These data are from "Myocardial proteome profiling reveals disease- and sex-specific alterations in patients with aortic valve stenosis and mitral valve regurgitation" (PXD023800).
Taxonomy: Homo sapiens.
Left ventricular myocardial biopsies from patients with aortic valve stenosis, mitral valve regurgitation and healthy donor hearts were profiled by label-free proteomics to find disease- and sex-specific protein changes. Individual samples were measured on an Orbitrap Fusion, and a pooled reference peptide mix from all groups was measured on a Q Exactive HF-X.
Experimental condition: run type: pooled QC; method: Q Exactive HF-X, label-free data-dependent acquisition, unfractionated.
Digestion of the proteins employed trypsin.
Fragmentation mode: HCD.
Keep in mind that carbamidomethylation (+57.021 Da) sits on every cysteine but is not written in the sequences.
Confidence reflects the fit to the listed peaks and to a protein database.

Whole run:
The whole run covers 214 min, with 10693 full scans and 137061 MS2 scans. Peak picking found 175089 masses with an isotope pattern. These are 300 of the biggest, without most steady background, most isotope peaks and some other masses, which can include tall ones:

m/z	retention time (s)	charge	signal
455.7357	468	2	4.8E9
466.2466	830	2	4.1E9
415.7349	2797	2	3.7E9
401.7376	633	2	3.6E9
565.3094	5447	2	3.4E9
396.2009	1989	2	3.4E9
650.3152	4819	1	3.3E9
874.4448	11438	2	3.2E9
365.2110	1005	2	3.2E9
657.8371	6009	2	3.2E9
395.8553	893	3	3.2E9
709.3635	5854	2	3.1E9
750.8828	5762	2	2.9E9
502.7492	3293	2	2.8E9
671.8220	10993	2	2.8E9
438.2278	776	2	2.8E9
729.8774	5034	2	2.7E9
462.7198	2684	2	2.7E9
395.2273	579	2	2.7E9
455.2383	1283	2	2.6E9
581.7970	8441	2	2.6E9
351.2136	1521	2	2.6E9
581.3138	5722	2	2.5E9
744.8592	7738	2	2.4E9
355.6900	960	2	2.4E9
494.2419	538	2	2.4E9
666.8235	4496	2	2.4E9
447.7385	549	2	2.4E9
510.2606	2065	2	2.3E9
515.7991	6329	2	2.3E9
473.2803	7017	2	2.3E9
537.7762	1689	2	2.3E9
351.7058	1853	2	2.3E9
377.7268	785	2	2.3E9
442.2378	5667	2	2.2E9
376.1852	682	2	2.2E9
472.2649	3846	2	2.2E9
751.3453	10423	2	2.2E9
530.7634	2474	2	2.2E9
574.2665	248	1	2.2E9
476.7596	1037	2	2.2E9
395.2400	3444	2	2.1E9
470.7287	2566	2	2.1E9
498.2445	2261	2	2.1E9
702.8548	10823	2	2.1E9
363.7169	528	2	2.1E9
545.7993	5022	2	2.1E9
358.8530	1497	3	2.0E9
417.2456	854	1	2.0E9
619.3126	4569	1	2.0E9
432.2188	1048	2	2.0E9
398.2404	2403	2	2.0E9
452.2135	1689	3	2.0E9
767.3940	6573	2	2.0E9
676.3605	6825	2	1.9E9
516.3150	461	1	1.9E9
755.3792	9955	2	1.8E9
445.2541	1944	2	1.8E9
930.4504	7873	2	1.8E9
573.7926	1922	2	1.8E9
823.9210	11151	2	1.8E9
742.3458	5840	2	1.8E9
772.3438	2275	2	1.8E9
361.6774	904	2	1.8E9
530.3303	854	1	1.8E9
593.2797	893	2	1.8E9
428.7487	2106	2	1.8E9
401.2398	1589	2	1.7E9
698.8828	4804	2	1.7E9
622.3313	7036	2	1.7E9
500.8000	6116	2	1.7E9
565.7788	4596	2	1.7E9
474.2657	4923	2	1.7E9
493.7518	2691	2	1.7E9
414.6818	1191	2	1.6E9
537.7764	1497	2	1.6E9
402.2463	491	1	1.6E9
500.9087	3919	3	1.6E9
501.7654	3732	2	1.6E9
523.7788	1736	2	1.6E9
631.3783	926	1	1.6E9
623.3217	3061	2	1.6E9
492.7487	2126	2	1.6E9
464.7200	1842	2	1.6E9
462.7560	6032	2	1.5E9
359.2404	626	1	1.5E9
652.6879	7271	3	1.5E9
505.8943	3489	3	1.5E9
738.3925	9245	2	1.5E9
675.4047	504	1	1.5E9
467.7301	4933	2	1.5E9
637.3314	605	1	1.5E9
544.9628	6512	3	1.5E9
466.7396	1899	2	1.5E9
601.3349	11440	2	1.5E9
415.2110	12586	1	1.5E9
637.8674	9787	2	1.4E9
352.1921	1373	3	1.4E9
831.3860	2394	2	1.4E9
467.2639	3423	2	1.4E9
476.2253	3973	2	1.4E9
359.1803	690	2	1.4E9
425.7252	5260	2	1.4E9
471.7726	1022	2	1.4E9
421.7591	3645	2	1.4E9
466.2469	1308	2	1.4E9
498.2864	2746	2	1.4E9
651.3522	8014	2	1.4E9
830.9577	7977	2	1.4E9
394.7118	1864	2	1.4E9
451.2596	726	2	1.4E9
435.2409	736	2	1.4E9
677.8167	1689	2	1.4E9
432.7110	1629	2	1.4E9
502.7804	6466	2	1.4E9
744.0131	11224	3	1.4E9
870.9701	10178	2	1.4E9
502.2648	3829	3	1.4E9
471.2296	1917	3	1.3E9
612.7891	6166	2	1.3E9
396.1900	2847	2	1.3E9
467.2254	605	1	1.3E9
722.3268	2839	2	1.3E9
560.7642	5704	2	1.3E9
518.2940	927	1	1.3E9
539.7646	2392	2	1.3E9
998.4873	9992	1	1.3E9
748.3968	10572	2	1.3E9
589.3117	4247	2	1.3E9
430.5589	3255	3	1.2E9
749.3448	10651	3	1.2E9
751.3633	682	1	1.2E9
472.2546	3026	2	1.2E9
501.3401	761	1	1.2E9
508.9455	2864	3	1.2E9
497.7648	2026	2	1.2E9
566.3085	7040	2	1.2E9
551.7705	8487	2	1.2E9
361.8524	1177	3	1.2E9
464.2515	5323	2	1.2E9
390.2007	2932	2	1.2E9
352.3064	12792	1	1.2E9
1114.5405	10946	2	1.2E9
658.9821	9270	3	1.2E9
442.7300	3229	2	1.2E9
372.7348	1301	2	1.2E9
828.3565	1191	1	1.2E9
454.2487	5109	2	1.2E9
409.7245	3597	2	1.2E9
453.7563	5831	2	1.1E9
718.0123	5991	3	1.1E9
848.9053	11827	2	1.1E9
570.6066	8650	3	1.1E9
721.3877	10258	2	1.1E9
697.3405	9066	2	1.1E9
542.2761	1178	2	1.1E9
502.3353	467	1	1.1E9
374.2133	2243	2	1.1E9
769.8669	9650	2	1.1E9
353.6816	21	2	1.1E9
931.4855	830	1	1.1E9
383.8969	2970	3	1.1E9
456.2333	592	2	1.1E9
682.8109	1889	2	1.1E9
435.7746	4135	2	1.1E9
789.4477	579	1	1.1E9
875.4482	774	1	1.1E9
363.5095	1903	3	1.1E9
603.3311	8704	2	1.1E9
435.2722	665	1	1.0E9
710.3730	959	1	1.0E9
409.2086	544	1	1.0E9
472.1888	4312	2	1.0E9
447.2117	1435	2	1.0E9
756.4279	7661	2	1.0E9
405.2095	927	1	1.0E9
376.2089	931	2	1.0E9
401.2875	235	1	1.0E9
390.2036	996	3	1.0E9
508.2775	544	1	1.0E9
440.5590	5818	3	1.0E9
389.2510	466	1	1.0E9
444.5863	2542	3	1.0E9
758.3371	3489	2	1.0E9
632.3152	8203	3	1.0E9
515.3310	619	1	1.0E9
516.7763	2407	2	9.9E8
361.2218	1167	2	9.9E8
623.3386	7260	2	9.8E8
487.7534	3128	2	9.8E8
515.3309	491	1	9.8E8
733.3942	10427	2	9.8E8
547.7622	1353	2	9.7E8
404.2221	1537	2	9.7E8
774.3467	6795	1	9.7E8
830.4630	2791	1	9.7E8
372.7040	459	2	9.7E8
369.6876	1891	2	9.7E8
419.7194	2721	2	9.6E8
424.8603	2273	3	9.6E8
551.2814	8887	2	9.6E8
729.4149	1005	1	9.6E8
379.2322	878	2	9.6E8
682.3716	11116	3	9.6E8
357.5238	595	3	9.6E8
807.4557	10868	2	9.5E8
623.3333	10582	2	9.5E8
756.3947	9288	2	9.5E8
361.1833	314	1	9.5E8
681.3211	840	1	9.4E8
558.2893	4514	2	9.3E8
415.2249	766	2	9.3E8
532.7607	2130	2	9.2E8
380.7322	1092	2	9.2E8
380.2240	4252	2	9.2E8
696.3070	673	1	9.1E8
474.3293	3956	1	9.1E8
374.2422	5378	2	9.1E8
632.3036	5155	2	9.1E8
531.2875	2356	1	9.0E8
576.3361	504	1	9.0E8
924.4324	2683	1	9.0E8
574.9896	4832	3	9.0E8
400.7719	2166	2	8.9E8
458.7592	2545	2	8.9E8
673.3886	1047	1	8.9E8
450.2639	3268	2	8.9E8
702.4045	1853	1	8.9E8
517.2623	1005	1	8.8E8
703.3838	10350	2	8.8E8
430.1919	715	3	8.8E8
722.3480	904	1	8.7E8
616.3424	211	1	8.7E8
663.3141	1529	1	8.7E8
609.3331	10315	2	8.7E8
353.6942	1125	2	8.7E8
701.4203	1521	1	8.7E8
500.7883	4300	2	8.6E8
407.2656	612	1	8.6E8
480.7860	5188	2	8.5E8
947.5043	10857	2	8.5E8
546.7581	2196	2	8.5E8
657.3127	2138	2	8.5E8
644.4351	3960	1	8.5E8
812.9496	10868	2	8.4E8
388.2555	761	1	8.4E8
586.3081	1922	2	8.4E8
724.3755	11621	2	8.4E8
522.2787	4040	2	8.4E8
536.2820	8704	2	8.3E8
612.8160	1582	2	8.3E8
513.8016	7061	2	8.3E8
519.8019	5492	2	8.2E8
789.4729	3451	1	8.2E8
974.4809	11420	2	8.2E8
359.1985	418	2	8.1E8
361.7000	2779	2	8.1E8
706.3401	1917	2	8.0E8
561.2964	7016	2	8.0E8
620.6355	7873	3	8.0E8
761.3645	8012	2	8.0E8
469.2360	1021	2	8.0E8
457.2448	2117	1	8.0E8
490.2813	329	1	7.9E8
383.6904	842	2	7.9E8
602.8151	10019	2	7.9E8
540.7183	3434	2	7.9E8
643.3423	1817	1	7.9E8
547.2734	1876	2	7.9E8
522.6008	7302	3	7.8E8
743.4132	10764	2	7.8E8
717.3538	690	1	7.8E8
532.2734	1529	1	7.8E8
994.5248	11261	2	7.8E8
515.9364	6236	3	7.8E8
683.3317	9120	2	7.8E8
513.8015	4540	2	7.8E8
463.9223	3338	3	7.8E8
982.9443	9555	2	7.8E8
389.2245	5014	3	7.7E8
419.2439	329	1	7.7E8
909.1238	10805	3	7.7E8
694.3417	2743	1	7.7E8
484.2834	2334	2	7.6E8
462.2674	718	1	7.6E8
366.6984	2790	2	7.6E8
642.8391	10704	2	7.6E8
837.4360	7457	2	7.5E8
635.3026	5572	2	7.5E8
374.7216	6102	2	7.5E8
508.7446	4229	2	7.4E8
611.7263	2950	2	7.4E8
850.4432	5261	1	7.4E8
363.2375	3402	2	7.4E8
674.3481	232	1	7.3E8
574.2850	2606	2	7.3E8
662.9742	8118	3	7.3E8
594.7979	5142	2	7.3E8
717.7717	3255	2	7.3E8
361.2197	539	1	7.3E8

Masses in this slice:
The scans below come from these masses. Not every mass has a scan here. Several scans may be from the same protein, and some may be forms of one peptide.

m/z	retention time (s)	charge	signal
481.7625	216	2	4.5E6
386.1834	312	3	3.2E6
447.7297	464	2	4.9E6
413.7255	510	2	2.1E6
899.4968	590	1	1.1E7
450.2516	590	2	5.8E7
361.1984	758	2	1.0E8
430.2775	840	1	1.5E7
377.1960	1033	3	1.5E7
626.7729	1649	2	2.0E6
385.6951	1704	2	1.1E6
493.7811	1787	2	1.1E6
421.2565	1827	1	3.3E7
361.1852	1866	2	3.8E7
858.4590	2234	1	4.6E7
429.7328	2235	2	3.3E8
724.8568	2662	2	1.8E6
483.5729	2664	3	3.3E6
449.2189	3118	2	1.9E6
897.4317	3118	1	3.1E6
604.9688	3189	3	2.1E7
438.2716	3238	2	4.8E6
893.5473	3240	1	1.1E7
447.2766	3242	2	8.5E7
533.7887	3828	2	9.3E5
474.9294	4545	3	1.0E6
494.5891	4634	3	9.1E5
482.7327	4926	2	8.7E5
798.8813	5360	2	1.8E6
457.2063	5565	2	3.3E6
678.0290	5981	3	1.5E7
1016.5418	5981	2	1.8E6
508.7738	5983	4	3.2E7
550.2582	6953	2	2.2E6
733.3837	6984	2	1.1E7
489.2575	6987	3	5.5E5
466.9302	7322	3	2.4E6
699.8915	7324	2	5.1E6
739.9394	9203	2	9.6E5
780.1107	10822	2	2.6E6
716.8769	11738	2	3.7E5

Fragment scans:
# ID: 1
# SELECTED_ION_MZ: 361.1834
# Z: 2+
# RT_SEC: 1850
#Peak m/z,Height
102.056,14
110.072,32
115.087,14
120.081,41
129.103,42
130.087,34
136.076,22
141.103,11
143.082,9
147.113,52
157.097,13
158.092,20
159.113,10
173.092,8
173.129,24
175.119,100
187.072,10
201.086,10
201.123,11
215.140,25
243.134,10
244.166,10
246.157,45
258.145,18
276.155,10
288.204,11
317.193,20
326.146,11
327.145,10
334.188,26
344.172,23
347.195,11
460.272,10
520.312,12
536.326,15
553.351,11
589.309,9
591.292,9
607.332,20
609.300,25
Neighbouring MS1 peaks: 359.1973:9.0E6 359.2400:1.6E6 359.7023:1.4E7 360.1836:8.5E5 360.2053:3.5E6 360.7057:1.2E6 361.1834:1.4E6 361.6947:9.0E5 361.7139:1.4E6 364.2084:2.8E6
Peak annotations: no assignments
Top candidate: not identified

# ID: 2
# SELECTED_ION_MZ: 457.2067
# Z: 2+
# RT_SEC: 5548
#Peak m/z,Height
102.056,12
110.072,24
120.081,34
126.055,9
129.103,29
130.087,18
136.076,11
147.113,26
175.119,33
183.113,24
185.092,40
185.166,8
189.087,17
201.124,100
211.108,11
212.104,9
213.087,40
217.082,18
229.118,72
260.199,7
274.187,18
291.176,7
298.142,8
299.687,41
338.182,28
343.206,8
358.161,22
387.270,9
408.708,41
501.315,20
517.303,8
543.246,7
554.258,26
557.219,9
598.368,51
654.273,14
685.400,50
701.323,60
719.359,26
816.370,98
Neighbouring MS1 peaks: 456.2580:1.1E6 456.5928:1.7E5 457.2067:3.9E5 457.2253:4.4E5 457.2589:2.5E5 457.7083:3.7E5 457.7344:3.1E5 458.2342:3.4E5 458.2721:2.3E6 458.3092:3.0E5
Peak annotations: y_1 175.12, y_2 338.18, y_4 554.26, y_5 701.32, b_2 213.09, a_2 185.09, imm. E 102.06, imm. F 120.08, imm. Y 136.08
Top candidate: PDFSEYR
Confidence: probable, 90%
Source protein: Cytochrome b-c1 complex subunit Rieske, mitochondrial (UQCRFS1, P47985) (or a close relative)

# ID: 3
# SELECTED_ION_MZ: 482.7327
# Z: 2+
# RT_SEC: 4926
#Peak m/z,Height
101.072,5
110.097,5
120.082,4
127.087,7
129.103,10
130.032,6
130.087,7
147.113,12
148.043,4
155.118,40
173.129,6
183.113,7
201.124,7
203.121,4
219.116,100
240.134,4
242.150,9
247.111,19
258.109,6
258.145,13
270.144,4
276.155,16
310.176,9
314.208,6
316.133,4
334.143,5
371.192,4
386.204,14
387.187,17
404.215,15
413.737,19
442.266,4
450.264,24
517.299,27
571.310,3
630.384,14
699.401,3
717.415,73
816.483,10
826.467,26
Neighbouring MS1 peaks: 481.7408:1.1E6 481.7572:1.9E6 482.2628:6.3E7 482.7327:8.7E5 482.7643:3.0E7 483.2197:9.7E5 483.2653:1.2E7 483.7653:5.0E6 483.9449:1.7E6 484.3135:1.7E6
Peak annotations: y_1 147.11, y_2 310.18, b_2 258.15, b_3 387.19, y_1-18 129.10, y_1-17 130.09, b_2-18 240.13
Top candidate: KEEMHYK
Confidence: probable, 85%
Source protein: mRNA (2'-O-methyladenosine-N(6)-)-methyltransferase (PCIF1, Q9H4Z3)
Another precursor seems to contribute: M[Oxidation]VSLLQEK (2+, m/z 482.26): b_2 247.11, y_2 276.16, b_3 334.14, y_3 404.22, y_4 517.30, y_5 630.38, y_6 717.42, y_7 816.48

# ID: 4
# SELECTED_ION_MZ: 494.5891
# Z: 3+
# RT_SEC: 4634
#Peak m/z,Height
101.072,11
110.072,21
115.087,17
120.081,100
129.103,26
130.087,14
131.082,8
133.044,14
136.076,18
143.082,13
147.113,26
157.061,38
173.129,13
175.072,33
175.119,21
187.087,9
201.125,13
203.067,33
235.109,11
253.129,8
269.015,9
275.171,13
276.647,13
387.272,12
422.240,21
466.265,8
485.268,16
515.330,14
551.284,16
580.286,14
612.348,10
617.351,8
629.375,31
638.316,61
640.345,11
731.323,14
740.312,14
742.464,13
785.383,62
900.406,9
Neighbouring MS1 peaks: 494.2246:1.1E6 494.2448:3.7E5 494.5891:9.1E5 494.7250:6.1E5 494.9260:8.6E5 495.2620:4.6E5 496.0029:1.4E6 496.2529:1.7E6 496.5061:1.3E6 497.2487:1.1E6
Peak annotations: y_1 175.12, y_3 387.27, y_4 515.33, y_5 629.38, y_6 742.46, b_6 580.29, b_7 740.31, y_5-17 612.35, a_2 101.07, imm. H 110.07, imm. C(cam) 133.04
Top candidate: GAHSNLCINQLVR
Confidence: probable, 90%
Source protein: Isovaleryl-CoA dehydrogenase, mitochondrial (IVD, P26440)

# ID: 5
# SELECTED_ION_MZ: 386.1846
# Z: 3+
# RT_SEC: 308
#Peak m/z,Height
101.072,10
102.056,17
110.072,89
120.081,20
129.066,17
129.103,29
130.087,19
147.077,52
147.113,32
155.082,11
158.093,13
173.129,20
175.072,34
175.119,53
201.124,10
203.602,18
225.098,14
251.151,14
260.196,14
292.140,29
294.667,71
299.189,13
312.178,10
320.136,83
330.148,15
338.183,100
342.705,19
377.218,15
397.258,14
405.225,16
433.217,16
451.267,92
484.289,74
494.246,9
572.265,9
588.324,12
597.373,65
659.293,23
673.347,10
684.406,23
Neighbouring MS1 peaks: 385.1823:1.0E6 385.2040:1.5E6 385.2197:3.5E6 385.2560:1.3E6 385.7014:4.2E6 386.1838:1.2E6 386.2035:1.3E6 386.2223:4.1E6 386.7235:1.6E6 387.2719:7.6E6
Peak annotations: y_1 175.12, y_2 312.18, y_1-17 158.09, imm. Q 101.07, imm. E 102.06, imm. H 110.07
Top candidate: TGSQDQEVHR
Confidence: possible, 60%
Source protein: Endoglin (ENG, P17813), if the peptide is right

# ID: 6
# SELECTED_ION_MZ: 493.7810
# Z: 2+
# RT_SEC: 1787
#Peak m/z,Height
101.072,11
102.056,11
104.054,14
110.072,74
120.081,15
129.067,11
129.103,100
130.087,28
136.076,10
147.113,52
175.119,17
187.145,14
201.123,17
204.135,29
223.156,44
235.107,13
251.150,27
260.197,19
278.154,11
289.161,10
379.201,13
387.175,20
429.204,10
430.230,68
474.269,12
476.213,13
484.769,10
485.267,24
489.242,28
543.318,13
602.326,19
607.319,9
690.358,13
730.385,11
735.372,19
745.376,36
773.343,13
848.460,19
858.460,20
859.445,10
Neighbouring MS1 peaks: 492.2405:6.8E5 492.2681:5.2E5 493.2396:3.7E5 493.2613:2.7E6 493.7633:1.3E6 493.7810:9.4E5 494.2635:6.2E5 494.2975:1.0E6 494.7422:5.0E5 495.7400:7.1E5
Peak annotations: y_1 147.11, y_2 204.14, y_4 430.23, y_5 543.32, y_7 745.38, y_8 858.46, y_1-18 129.10, y_1-17 130.09, precursor-17(2+) 485.27, imm. E 102.06
Top candidate: KLSDIPEGK
Confidence: confident, 99%
Source protein: Cytochrome b-c1 complex subunit Rieske, mitochondrial (UQCRFS1, P47985) (or a close relative)

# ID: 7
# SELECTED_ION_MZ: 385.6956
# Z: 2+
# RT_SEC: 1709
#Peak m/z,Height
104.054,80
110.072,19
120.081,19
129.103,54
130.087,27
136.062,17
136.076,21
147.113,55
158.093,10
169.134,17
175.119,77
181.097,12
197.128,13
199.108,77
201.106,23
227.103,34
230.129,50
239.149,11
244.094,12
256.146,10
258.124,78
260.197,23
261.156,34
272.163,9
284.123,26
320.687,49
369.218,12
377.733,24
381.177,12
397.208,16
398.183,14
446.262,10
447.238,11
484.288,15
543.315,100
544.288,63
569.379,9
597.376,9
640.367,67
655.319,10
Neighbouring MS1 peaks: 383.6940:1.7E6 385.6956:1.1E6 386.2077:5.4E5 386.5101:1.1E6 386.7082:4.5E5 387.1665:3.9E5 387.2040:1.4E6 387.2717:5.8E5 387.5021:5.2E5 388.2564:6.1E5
Peak annotations: y_1 147.11, y_5 544.29, b_2 227.10, b_3 284.12, b_4 381.18, y_1-18 129.10, y_1-17 130.09, y_6-18 655.32, a_2 199.11, GPWG internal 398.18
Top candidate: PEGPWGK
Confidence: possible, 40%
Lower-ranked matches: EPGPWGK - unlikely, 35%
Two adjacent residues could be the other way round.

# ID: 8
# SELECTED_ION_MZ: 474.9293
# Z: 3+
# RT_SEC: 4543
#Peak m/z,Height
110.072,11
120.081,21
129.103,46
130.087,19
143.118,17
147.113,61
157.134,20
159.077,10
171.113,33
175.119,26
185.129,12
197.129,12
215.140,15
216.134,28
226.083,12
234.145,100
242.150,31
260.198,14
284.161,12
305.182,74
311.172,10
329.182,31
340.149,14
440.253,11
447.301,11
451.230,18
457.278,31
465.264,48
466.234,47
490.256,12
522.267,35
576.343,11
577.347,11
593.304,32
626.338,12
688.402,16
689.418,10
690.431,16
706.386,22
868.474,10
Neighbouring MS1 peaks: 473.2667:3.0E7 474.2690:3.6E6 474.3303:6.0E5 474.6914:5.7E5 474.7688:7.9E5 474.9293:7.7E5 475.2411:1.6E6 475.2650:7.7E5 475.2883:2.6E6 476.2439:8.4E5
Peak annotations: y_1 175.12, y_5 626.34, y_7 868.47, b_2 185.13, y_8-17(2+) 490.26, a_2 157.13, imm. H 110.07
Top candidate: LAEIQELHQSVR
Confidence: probable, 90%
Source protein: Coiled-coil domain-containing protein 22 (CCDC22, O60826)
Another precursor seems to contribute: QDLAAFER (2+, m/z 475.24): y_3 451.23, y_4 522.27, y_5 593.30, y_6 706.39

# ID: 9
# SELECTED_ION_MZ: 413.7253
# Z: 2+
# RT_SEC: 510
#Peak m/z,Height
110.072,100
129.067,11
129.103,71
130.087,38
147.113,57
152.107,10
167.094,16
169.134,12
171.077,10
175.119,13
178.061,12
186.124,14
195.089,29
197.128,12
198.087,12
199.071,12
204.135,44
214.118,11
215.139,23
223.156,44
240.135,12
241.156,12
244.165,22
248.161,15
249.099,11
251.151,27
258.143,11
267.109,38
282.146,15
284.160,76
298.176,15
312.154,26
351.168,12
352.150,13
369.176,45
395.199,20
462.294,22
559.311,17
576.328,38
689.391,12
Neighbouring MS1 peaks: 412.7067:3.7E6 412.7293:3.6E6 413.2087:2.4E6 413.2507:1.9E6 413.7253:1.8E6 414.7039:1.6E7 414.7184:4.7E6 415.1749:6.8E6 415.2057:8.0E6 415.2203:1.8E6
Peak annotations: y_1 147.11, y_2 204.14, y_7 689.39, b_2 251.15, y_1-18 129.10, y_1-17 130.09, y_2-18 186.12, a_2 223.16, imm. H 110.07
Top candidate: HITAAEGK
Confidence: probable, 95%
Source protein: MICOS complex subunit MIC60 (IMMT, Q16891)

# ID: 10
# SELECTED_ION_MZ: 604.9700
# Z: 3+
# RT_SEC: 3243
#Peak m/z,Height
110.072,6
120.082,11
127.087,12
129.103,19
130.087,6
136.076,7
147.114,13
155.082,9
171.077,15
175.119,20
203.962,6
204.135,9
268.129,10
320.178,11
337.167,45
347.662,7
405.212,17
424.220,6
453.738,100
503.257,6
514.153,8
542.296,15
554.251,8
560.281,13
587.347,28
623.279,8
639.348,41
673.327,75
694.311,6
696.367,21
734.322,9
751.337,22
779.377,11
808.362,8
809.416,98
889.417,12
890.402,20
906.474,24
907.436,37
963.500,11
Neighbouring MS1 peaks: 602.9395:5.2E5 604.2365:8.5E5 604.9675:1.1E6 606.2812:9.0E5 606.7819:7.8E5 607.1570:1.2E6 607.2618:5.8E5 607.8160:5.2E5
Peak annotations: y_1 175.12, b_8 963.50, imm. Y 136.08
Top candidate: YDNLSRTIM[Oxidation]ASIQER
Confidence: possible, 60%
Source protein: Palmitoyltransferase ZDHHC8 (ZDHHC8, Q9ULC8), if the peptide is right

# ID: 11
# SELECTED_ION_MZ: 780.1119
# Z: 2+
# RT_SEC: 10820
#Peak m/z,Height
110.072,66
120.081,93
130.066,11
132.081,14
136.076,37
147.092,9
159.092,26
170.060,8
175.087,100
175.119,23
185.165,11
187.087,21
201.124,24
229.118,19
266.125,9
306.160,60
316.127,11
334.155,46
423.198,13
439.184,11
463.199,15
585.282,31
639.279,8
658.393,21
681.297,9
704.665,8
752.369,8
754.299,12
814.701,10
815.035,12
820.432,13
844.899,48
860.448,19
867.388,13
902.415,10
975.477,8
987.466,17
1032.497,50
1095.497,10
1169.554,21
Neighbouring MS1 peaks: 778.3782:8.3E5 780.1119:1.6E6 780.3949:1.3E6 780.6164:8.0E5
Peak annotations: no assignments
Top candidate: not identified

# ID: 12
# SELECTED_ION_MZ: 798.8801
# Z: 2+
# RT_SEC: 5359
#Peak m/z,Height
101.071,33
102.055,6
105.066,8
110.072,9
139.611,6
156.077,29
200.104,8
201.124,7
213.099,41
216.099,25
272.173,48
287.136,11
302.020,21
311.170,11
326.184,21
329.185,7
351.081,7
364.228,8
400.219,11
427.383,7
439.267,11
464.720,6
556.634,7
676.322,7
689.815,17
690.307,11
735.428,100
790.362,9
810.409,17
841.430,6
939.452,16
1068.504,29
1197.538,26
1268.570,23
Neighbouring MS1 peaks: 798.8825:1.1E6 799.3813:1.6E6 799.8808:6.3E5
Peak annotations: y_1 156.08, y_2 213.10, y_3 326.18, y_4 439.27, y_7 810.41, y_8 939.45, y_9 1068.50, y_10 1197.54, y_11 1268.57, b_2 201.12, b_3 329.19, b_4 400.22, y_12-18(2+) 689.82, y_12-17(2+) 690.31, b_3-18 311.17, precursor-17(2+) 790.36, QA internal 200.10, SQ internal 216.10, SQA internal 287.14, imm. Q 101.07, imm. E 102.06, imm. H 110.07
Top candidate: ISQAEEEDQQLLGH
Confidence: confident, 99%
Source protein: Adenosine 5'-monophosphoramidase HINT2 (HINT2, Q9BX68)

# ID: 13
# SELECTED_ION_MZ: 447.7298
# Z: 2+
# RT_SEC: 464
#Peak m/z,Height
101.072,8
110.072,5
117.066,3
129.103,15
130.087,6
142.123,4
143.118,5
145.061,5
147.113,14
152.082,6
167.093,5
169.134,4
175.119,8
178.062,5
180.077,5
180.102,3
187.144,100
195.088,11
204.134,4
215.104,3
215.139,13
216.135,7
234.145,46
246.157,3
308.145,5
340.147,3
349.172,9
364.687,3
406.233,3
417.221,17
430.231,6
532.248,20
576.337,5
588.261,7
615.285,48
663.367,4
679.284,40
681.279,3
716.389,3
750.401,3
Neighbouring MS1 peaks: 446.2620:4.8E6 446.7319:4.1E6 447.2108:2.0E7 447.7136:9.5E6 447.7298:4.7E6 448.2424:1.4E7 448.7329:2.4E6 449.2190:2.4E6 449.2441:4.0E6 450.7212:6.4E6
Peak annotations: y_1 147.11, y_2 204.13, y_4 406.23, y_6 576.34, y_7 663.37, y_8 750.40, b_2 145.06, y_1-18 129.10, y_1-17 130.09, a_2 117.07
Top candidate: SGSSGLTTGK
Confidence: probable, 90%
Source protein: MICOS complex subunit MIC60 (IMMT, Q16891)

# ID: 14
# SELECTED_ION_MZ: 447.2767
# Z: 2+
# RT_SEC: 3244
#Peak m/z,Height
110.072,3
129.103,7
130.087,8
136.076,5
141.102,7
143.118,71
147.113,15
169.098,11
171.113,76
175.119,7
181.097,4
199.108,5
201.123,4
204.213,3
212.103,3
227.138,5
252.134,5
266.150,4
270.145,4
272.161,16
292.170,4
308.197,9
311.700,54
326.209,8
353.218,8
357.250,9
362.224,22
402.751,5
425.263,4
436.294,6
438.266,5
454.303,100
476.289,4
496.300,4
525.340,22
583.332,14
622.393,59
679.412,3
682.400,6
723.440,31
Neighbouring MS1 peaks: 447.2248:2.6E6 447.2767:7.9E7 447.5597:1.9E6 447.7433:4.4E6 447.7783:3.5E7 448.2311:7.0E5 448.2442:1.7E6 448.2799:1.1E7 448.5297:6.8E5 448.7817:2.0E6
Peak annotations: y_1 147.11, y_3 357.25, y_4 454.30, y_5 525.34, y_6 622.39, y_6(2+) 311.70, y_7 723.44, y_7(2+) 362.22, b_2 171.11, b_3 272.16, y_1-18 129.10, y_1-17 130.09, y_4-18 436.29, y_7-18(2+) 353.22, y_8-18(2+) 402.75, a_2 143.12, PA-28 internal 141.10, PA internal 169.10, TP-18 internal 181.10, TP internal 199.11, VT internal 201.12, TPA-18 internal 252.13, PAP internal 266.15, TPA internal 270.15, PPI internal 308.20, PAPPI internal 476.29
Top candidate: AVTPAPPIK
Confidence: confident, 99%
Source protein: NADH dehydrogenase [ubiquinone] 1 alpha subcomplex subunit 7 (NDUFA7, O95182)

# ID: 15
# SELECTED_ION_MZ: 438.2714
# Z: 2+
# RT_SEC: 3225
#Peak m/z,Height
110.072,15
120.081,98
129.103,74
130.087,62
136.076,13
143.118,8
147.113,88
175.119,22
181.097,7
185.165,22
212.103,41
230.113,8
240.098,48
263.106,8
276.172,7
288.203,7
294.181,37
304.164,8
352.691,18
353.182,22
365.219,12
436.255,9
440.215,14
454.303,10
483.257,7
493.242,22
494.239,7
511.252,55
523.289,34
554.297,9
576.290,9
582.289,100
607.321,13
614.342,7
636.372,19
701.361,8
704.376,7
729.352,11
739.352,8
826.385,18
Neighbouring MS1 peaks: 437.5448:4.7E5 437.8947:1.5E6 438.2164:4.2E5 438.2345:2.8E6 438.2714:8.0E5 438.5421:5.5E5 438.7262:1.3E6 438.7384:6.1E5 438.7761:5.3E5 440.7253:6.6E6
Peak annotations: y_1 147.11, y_4 454.30, y_1-18 129.10, y_1-17 130.09, a_2 143.12
Top candidate: AVT[Dehydrated]PAPPIK
Confidence: unlikely, 35%
Lower-ranked matches: LQVIQFK - unlikely, 5%
Another sequence also explains some of the peaks.
Source protein: NADH dehydrogenase [ubiquinone] 1 alpha subcomplex subunit 7 (NDUFA7, O95182), if the peptide is right

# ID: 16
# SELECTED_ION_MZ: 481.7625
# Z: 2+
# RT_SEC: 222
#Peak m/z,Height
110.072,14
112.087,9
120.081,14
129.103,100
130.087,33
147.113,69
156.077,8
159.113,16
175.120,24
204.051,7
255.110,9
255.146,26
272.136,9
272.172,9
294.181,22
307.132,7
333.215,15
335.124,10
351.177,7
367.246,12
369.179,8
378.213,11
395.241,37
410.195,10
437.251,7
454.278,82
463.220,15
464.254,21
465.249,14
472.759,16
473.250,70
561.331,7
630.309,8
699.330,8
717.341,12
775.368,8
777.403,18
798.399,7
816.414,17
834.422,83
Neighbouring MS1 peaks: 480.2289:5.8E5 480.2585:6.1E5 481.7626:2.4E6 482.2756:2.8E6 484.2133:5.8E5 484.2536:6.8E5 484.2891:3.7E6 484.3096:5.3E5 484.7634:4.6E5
Peak annotations: y_1 147.11, y_3 333.22, y_5 561.33, y_7 777.40, y_8 834.42, b_6 630.31, b_7 717.34, b_8 816.41, y_1-18 129.10, y_1-17 130.09, b_3-18 255.15, b_7-18 699.33, b_8-18 798.40, precursor-18(2+) 472.76, precursor-17(2+) 473.25
Top candidate: KGSEVESVK
Confidence: confident, 99%
Source protein: cAMP-dependent protein kinase catalytic subunit beta (PRKACB, P22694)

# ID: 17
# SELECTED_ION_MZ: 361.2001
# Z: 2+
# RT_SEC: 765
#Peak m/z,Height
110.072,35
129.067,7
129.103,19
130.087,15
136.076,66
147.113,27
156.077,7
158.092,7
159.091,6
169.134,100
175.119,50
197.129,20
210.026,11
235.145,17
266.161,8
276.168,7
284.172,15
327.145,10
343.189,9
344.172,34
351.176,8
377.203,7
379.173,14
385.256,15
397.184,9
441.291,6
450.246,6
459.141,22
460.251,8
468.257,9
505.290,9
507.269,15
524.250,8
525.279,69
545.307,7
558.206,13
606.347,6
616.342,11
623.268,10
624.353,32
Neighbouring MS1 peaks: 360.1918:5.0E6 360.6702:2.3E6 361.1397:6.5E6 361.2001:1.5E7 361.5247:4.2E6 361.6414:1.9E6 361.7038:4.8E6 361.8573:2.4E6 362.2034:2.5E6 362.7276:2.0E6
Peak annotations: y_1 147.11, y_2 284.17, y_4 468.26, y_5 525.28, y_6 624.35, b_2 197.13, y_1-18 129.10, y_1-17 130.09, y_2-18 266.16, y_4-18 450.25, y_5-18 507.27, a_2 169.13, GPSH internal 379.17, imm. H 110.07
Top candidate: PVGPSHK
Confidence: probable, 90%
Source protein: NADH dehydrogenase [ubiquinone] 1 alpha subcomplex subunit 7 (NDUFA7, O95182)

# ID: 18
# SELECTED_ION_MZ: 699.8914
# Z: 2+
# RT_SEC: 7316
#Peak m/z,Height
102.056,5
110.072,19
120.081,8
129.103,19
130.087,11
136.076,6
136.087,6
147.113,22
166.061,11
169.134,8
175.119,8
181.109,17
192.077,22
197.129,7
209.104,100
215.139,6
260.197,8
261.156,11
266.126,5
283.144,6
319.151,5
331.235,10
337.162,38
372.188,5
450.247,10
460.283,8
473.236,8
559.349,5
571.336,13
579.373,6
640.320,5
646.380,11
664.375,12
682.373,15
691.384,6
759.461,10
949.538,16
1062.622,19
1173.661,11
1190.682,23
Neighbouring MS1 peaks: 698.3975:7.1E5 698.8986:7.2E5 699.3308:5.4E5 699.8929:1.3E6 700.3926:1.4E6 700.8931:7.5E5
Peak annotations: y_1 147.11, y_2 260.20, y_3 331.24, y_4 460.28, y_5 559.35, y_6 646.38, y_7 759.46, y_8 949.54, y_9 1062.62, y_10 1190.68, y_11(2+) 664.38, b_2 209.10, b_3 337.16, b_4 450.25, b_5 640.32, y_1-18 129.10, y_1-17 130.09, y_10-17 1173.66, b_3-18 319.15, a_2 181.11, precursor-17(2+) 691.38, HQ internal 266.13, imm. E 102.06, imm. H 110.07
Top candidate: AHQLW[Trp->Kynurenin]LSVEALK
Confidence: probable, 90%
Source protein: MICOS complex subunit MIC60 (IMMT, Q16891)

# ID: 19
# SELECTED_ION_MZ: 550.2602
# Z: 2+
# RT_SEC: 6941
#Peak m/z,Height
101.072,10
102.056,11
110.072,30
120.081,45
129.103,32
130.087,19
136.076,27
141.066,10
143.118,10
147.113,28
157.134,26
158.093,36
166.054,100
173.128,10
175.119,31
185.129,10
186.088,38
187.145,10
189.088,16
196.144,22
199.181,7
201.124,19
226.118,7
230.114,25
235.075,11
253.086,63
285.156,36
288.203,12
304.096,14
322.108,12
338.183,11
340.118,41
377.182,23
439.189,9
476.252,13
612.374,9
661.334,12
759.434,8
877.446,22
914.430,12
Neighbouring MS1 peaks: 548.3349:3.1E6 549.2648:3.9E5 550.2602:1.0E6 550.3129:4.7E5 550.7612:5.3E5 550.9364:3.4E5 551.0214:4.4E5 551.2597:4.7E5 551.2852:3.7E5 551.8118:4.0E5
Peak annotations: y_1 166.05, y_2 253.09, y_3 340.12, y_4 439.19, y_8 914.43, b_2 186.09, b_3 285.16, b_6 661.33, y_1-64 102.06, y_2-64 189.09, y_2-18 235.08, y_3-18 322.11, a_2 158.09, VT-28 internal 173.13, VT internal 201.12, TQ internal 230.11, TQF internal 377.18, VTQF internal 476.25, imm. Q 101.07, imm. F 120.08
Top candidate: NAVTQFVSSM[Oxidation]
Confidence: confident, 99%
Source protein: Cytochrome b-c1 complex subunit Rieske, mitochondrial (UQCRFS1, P47985) (or a close relative)

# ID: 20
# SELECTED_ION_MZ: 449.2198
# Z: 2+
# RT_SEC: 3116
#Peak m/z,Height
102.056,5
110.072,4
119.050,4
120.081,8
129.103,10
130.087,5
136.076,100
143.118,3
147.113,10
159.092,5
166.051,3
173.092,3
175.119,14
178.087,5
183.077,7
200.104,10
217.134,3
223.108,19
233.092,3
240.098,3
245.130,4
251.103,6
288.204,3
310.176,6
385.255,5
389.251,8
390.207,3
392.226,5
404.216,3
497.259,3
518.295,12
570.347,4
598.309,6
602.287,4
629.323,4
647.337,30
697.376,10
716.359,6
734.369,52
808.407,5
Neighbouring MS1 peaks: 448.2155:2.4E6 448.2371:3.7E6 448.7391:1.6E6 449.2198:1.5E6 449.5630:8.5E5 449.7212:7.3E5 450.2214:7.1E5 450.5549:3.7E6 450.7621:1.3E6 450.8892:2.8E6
Peak annotations: y_1 175.12, y_2 288.20, y_3 389.25, y_4 518.30, y_5 647.34, y_6 734.37, b_2 251.10, y_5-18 629.32, y_6-18 716.36, b_2-18 233.09, a_2 223.11, imm. E 102.06, imm. Y 136.08
Top candidate: YSEETLR
Confidence: confident, 99%
Source protein: MICOS complex subunit MIC60 (IMMT, Q16891)

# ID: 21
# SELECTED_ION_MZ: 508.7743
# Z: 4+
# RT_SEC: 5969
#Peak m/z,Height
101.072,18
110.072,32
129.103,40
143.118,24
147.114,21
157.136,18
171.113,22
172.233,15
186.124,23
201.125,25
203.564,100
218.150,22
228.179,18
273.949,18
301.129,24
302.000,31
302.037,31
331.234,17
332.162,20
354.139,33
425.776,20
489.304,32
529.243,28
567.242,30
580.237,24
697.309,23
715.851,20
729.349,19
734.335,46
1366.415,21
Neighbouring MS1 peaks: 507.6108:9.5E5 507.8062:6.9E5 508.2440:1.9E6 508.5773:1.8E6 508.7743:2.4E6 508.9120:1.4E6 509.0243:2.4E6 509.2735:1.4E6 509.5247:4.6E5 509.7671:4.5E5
Peak annotations: y_1 147.11, y_2 218.15, y_3 331.23, y_5 489.30, b_3 354.14, b_5 580.24, b_14(2+) 715.85, y_1-18 129.10, y_2-17 201.13, imm. H 110.07
Top candidate: TDHPEIGEGKPTPALSALAK
Confidence: probable, 90%
Source protein: a variant or close relative of MICOS complex subunit MIC60 (IMMT, Q16891)

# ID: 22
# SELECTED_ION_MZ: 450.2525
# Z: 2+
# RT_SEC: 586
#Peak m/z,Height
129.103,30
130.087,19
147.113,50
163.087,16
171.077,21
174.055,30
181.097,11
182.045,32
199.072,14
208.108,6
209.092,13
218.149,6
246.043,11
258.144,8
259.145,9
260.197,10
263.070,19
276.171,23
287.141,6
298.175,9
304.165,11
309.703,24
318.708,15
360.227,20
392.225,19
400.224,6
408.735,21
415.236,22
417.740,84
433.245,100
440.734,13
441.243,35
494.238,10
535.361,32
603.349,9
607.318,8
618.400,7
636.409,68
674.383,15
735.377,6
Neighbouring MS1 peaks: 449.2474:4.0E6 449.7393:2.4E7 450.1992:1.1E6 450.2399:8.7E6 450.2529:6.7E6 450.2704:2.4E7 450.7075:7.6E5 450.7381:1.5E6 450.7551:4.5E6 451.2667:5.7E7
Peak annotations: y_1 147.11, y_5 603.35, y_6 674.38, y_1-18 129.10, y_1-17 130.09, y_2-17 258.14, b_2-18 208.11, b_2-17 209.09, b_5-18 494.24, b_6-18 607.32, b_7-18 735.38, precursor-18(2+) 441.24
Top candidate: QPASQLQK
Confidence: probable, 85%
Source protein: MICOS complex subunit MIC60 (IMMT, Q16891)

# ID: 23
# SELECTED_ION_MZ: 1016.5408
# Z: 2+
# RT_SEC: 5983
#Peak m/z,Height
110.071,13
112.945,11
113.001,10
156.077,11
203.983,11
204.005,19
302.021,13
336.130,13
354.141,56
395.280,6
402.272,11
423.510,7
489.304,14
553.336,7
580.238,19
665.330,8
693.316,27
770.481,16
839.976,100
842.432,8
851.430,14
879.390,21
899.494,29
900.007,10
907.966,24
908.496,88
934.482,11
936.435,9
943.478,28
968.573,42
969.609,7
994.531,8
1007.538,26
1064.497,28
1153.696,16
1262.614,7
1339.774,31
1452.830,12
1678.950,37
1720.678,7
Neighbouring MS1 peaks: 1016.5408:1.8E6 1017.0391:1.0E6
The same neutral mass as scan 21, at another charge and at about the same time. Recurring here: scan 21's b_3, b_5 and y_5.
Peak annotations: y_4 402.27, y_5 489.30, y_8 770.48, y_10 968.57, y_12 1153.70, y_14 1339.77, y_15 1452.83, y_17 1678.95, y_17(2+) 839.98, y_18(2+) 908.50, b_3 354.14, b_5 580.24, b_6 693.32, b_8 879.39, b_10 1064.50, b_12 1262.61, b_17(2+) 851.43, b_18(2+) 907.97, b_19(2+) 943.48, y_18-18(2+) 899.49, b_3-18 336.13, b_17-18(2+) 842.43, b_19-18(2+) 934.48, a_6 665.33, precursor-18(2+) 1007.54, PALSAL internal 553.34, imm. H 110.07
Top candidate: TDHPEIGEGKPTPALSALAK
Confidence: confident, 99%
Source protein: a variant or close relative of MICOS complex subunit MIC60 (IMMT, Q16891)

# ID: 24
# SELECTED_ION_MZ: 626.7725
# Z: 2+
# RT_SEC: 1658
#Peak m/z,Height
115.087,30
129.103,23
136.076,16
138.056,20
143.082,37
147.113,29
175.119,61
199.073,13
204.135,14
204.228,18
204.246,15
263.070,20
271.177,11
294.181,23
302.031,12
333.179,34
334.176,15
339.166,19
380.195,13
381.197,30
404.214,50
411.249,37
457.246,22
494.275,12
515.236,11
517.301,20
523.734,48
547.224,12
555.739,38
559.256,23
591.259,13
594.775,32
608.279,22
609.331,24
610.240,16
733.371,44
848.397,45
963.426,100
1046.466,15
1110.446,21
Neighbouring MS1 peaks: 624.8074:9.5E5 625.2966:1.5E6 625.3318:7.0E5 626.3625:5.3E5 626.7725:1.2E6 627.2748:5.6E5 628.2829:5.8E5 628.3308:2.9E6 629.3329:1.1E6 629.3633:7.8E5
Peak annotations: y_1 147.11, y_3 333.18, y_4 404.21, y_5 517.30, y_7 733.37, y_8 848.40, y_9 963.43, y_10 1110.45, y_10(2+) 555.74, y_11(2+) 591.26, b_2 143.08, y_1-18 129.10, y_10-64 1046.47, y_10-64(2+) 523.73, y_10-17(2+) 547.22, y_11-64(2+) 559.26, a_2 115.09, precursor-64(2+) 594.78, M[Oxidation]D internal 263.07
Top candidate: AAM[Oxidation]DN[Deamidated]SEIAGEK
Confidence: confident, 99%
Source protein: MICOS complex subunit MIC60 (IMMT, Q16891)

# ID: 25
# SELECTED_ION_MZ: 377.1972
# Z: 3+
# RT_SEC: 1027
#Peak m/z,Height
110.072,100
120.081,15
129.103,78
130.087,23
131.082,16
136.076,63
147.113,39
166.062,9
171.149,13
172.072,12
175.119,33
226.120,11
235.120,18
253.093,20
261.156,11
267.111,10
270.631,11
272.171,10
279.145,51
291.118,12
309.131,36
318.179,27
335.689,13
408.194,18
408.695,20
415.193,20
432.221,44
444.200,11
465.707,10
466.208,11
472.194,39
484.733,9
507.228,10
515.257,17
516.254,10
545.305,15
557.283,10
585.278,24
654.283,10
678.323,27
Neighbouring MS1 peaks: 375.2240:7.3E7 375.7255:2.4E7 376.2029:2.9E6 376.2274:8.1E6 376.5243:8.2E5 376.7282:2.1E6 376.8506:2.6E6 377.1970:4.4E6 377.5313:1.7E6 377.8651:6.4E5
Peak annotations: y_1 147.11, y_2 261.16, y_2(2+) 131.08, y_3 318.18, y_4 432.22, y_5 545.31, b_2 172.07, b_3 309.13, b_4 472.19, b_5 585.28, y_1-18 129.10, y_1-17 130.09, y_4-17 415.19, b_3-18 291.12, a_4 444.20, a_5 557.28, imm. H 110.07, imm. Y 136.08
Top candidate: GNHYILNGNK
Confidence: confident, 99%
Source protein: Isovaleryl-CoA dehydrogenase, mitochondrial (IVD, P26440)

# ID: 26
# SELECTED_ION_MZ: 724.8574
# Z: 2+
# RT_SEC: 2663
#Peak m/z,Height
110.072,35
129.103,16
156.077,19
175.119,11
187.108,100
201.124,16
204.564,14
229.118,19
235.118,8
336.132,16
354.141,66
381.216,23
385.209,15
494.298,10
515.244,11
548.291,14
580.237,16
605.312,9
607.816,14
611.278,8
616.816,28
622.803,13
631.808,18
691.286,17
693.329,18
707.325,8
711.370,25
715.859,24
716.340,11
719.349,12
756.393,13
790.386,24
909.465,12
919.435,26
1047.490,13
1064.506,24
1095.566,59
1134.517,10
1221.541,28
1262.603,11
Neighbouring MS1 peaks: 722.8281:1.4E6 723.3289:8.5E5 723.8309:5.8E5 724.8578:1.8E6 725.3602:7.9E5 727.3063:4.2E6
Compared with scan 23, this peptide measures about 583.37 Da lighter. Shared peaks include that scan's b_3, b_5, b_6, b_10 and b_12. Moved by the same mass, divided by the ion's charge: scan 23's y_8 to 187.11 (y_2 here), y_10 to 385.21 (y_4 here), y_14 to 756.39 (y_8 here), y_17 to 1095.57 (y_11 here), y_17(2+) to 548.29 (y_11(2+) here).
Peak annotations: y_2 187.11, y_4 385.21, y_8 756.39, y_11 1095.57, y_11(2+) 548.29, y_12(2+) 616.82, b_3 354.14, b_5 580.24, b_6 693.33, b_10 1064.51, b_12 1262.60, b_12(2+) 631.81, y_12-18(2+) 607.82, b_3-18 336.13, b_10-17 1047.49, b_12-18(2+) 622.80, precursor-18(2+) 715.86, precursor-17(2+) 716.34, HP internal 235.12, imm. H 110.07
Top candidate: TDHPEIGEGKPTPA
Confidence: probable, 85%
Source protein: MICOS complex subunit MIC60 (IMMT, Q16891)

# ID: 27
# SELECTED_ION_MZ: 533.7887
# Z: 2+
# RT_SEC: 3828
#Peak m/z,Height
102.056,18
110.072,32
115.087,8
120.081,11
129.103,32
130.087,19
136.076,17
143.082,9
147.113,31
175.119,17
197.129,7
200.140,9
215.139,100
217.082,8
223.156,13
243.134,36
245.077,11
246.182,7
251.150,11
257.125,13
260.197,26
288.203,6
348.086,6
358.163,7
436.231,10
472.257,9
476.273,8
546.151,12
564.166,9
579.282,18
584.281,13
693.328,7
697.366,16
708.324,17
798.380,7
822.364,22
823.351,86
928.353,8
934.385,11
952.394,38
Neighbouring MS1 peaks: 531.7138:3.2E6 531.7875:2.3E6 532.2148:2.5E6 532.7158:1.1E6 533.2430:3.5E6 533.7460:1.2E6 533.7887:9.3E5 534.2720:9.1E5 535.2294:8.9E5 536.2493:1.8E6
Peak annotations: y_1 147.11, y_5 584.28, y_6 697.37, b_2 143.08, b_3 257.13, y_1-18 129.10, y_1-17 130.09, a_2 115.09, imm. E 102.06, imm. H 110.07
Top candidate: AANILGHENK
Confidence: confident, 99%
Source protein: Isovaleryl-CoA dehydrogenase, mitochondrial (IVD, P26440)

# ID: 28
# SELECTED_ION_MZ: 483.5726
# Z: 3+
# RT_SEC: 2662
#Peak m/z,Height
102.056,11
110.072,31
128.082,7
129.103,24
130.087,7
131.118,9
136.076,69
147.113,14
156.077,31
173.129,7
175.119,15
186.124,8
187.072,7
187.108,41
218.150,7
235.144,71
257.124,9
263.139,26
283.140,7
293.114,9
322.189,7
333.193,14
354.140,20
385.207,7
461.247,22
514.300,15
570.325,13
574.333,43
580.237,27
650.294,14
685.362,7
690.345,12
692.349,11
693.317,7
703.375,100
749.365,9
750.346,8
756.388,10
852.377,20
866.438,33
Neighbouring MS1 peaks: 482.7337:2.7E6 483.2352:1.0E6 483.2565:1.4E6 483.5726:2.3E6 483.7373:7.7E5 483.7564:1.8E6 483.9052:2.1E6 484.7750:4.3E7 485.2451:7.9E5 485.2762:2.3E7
The same neutral mass as scan 26, in a different charge state and at about the same time. Shared peaks include scan 26's b_3, b_5, b_6, y_2, y_4 and y_8.
Peak annotations: y_2 187.11, y_4 385.21, y_6 570.33, y_8 756.39, b_3 354.14, b_5 580.24, b_6 693.32, b_7 750.35, imm. E 102.06, imm. H 110.07
Top candidate: TDHPEIGEGKPTPA
Confidence: confident, 99%
Source protein: MICOS complex subunit MIC60 (IMMT, Q16891)

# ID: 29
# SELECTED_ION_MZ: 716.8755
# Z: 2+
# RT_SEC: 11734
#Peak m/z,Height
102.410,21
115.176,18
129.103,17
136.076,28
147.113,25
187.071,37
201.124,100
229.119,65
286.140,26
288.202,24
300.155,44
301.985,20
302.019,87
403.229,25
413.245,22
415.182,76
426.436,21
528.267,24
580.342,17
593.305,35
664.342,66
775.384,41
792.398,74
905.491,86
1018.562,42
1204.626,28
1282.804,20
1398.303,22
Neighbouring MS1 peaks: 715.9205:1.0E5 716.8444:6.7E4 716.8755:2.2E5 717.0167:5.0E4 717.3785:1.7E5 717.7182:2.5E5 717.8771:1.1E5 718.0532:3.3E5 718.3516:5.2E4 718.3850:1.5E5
Peak annotations: y_1 147.11, y_5 403.23, y_6 593.31, y_7 664.34, y_8 792.40, y_9 905.49, y_10 1018.56, y_12 1204.63, b_2 229.12, b_3 286.14, b_4 415.18, b_5 528.27, y_1-18 129.10, y_8-17 775.38, a_2 201.12, GE internal 187.07, LGE internal 300.16
Top candidate: DLGELLQAW[Trp->Kynurenin]GAGAK
Confidence: probable, 90%
Source protein: Coiled-coil domain-containing protein 22 (CCDC22, O60826)

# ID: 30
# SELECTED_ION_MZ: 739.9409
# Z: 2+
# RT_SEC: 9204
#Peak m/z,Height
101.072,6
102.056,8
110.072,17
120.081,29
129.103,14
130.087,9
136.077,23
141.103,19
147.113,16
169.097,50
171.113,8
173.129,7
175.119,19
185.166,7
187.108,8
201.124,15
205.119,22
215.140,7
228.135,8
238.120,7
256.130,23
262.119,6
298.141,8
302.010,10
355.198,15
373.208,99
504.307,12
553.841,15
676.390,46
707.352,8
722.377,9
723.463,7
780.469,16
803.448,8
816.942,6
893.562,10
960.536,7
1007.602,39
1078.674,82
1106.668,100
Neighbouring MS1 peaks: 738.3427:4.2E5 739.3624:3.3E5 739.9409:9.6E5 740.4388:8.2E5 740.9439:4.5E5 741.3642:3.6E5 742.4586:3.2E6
Peak annotations: y_2 205.12, y_4 373.21, b_7 723.46, b_8 780.47, b_9 893.56, b_10 1007.60, b_10(2+) 504.31, b_11 1106.67, b_11(2+) 553.84, y_2-18 187.11, y_4-18 355.20, a_11 1078.67, PA-28 internal 141.10, PA internal 169.10, VA internal 171.11, LN internal 228.14, PAS-18 internal 238.12, PAS internal 256.13
Top candidate: RPLVASVGLNVPASV
Confidence: probable, 90%
Source protein: Cytochrome b-c1 complex subunit Rieske, mitochondrial (UQCRFS1, P47985) (or a close relative)

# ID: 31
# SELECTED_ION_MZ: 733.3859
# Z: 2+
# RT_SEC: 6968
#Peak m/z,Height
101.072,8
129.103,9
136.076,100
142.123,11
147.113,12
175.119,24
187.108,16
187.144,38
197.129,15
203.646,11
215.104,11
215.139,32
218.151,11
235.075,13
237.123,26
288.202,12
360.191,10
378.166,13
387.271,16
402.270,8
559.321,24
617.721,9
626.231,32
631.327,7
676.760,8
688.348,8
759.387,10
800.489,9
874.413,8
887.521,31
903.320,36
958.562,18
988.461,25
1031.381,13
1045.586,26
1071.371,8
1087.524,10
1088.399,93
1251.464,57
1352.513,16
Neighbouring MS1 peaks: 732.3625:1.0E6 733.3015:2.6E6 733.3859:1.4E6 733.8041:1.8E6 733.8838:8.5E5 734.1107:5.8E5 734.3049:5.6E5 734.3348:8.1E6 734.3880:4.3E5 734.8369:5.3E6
Peak annotations: y_1 147.11, y_2 218.15, y_4 402.27, y_8 800.49, y_9 887.52, y_10 958.56, y_11 1045.59, b_2 187.11, y_1-18 129.10, y_13-18(2+) 631.33
Top candidate: VSSM[Oxidation]SASADVLALAK
Confidence: confident, 99%
Source protein: Cytochrome b-c1 complex subunit Rieske, mitochondrial (UQCRFS1, P47985) (or a close relative)

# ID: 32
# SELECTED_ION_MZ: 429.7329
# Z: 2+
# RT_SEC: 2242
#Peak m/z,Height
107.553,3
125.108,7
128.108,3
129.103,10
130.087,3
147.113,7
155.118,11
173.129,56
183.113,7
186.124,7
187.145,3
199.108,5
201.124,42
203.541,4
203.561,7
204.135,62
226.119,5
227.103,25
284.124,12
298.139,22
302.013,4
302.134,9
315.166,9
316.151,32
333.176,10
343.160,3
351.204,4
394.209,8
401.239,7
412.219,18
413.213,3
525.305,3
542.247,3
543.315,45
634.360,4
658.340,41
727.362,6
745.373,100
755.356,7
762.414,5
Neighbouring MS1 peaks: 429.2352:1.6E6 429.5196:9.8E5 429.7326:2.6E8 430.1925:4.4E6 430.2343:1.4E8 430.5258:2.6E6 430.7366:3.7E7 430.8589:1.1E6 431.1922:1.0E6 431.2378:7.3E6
Relative to scan 6, the neutral mass is about 128.10 Da lighter. Shared peaks include that scan's y_1, y_2, y_5 and y_7.
Peak annotations: y_1 147.11, y_2 204.14, y_3 333.18, y_5 543.32, y_6 658.34, y_7 745.37, b_2 201.12, b_3 316.15, y_1-18 129.10, y_1-17 130.09, y_2-18 186.12, y_3-18 315.17, y_4-18 412.22, y_5-18 525.31, y_7-18 727.36, b_2-18 183.11, b_3-18 298.14, a_2 173.13, PE-28 internal 199.11, PE internal 227.10, PEG internal 284.12
Top candidate: LSDIPEGK
Confidence: confident, 99%
Source protein: Cytochrome b-c1 complex subunit Rieske, mitochondrial (UQCRFS1, P47985) (or a close relative)

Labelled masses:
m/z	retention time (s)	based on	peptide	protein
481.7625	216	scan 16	KGSEVESVK	PRKACB
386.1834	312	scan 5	TGSQDQEVHR (uncertain)	ENG, if the peptide is right
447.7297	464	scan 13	SGSSGLTTGK	IMMT
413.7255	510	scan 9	HITAAEGK	IMMT
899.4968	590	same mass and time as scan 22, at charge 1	QPASQLQK	IMMT
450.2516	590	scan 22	QPASQLQK	IMMT
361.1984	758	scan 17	PVGPSHK	NDUFA7
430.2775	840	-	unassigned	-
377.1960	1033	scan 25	GNHYILNGNK	IVD
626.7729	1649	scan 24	AAM[Oxidation]DN[Deamidated]SEIAGEK	IMMT
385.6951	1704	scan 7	PEGPWGK (only a guess)	-
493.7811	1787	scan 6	KLSDIPEGK	UQCRFS1 (or a close relative)
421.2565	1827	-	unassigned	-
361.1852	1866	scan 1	unassigned	-
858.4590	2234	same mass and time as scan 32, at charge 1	LSDIPEGK	UQCRFS1 (or a close relative)
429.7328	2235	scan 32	LSDIPEGK	UQCRFS1 (or a close relative)
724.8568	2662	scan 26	TDHPEIGEGKPTPA	IMMT
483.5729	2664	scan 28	TDHPEIGEGKPTPA	IMMT
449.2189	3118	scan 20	YSEETLR	IMMT
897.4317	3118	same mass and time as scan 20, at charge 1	YSEETLR	IMMT
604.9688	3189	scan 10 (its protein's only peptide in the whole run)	YDNLSRTIM[Oxidation]ASIQER (uncertain)	ZDHHC8, if the peptide is right (rests on one peptide)
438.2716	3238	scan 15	AVT[Dehydrated]PAPPIK (only a guess)	NDUFA7, if the peptide is right
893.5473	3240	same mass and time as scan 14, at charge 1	AVTPAPPIK	NDUFA7
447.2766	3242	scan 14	AVTPAPPIK	NDUFA7
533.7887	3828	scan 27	AANILGHENK	IVD
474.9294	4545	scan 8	LAEIQELHQSVR	CCDC22
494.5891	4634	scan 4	GAHSNLCINQLVR	IVD
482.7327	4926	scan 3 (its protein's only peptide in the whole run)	KEEMHYK	PCIF1 (rests on one peptide)
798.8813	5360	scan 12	ISQAEEEDQQLLGH	HINT2
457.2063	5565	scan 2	PDFSEYR	UQCRFS1 (or a close relative)
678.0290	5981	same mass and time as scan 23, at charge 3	TDHPEIGEGKPTPALSALAK	a variant or close relative of IMMT
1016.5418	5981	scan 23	TDHPEIGEGKPTPALSALAK	a variant or close relative of IMMT
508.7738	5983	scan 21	TDHPEIGEGKPTPALSALAK	a variant or close relative of IMMT
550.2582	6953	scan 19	NAVTQFVSSM[Oxidation]	UQCRFS1 (or a close relative)
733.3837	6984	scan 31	VSSM[Oxidation]SASADVLALAK	UQCRFS1 (or a close relative)
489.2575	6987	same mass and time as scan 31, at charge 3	VSSM[Oxidation]SASADVLALAK	UQCRFS1 (or a close relative)
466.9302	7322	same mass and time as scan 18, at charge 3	AHQLW[Trp->Kynurenin]LSVEALK	IMMT
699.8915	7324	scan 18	AHQLW[Trp->Kynurenin]LSVEALK	IMMT
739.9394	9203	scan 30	RPLVASVGLNVPASV	UQCRFS1 (or a close relative)
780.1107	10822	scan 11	unassigned	-
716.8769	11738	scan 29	DLGELLQAW[Trp->Kynurenin]GAGAK	CCDC22

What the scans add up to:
- Scans 2, 6, 19, 30, 31 and 32: 6 peptides of Cytochrome b-c1 complex subunit Rieske, mitochondrial (UQCRFS1, P47985). These scans cover residues 62-76, 86-92, 131-151 and 155-163 of its 274 residues. Each could also come from a close relative.
- Scans 4, 25 and 27: 3 peptides of Isovaleryl-CoA dehydrogenase, mitochondrial (IVD, P26440). These scans cover residues 130-142, 187-196 and 265-274 of its 426 residues.
- Scans 8 and 29: 2 peptides of Coiled-coil domain-containing protein 22 (CCDC22, O60826). These scans cover residues 271-284 and 450-461 of its 627 residues.
- Scans 9, 13, 18, 20, 21, 22, 23, 24, 26 and 28: 8 peptides of MICOS complex subunit MIC60 (IMMT, Q16891) or of its close relatives.
- Scans 14 and 17: 2 peptides of NADH dehydrogenase [ubiquinone] 1 alpha subcomplex subunit 7 (NDUFA7, O95182). These scans cover residues 42-48 and 94-102 of its 113 residues. Scan 15 may belong here too.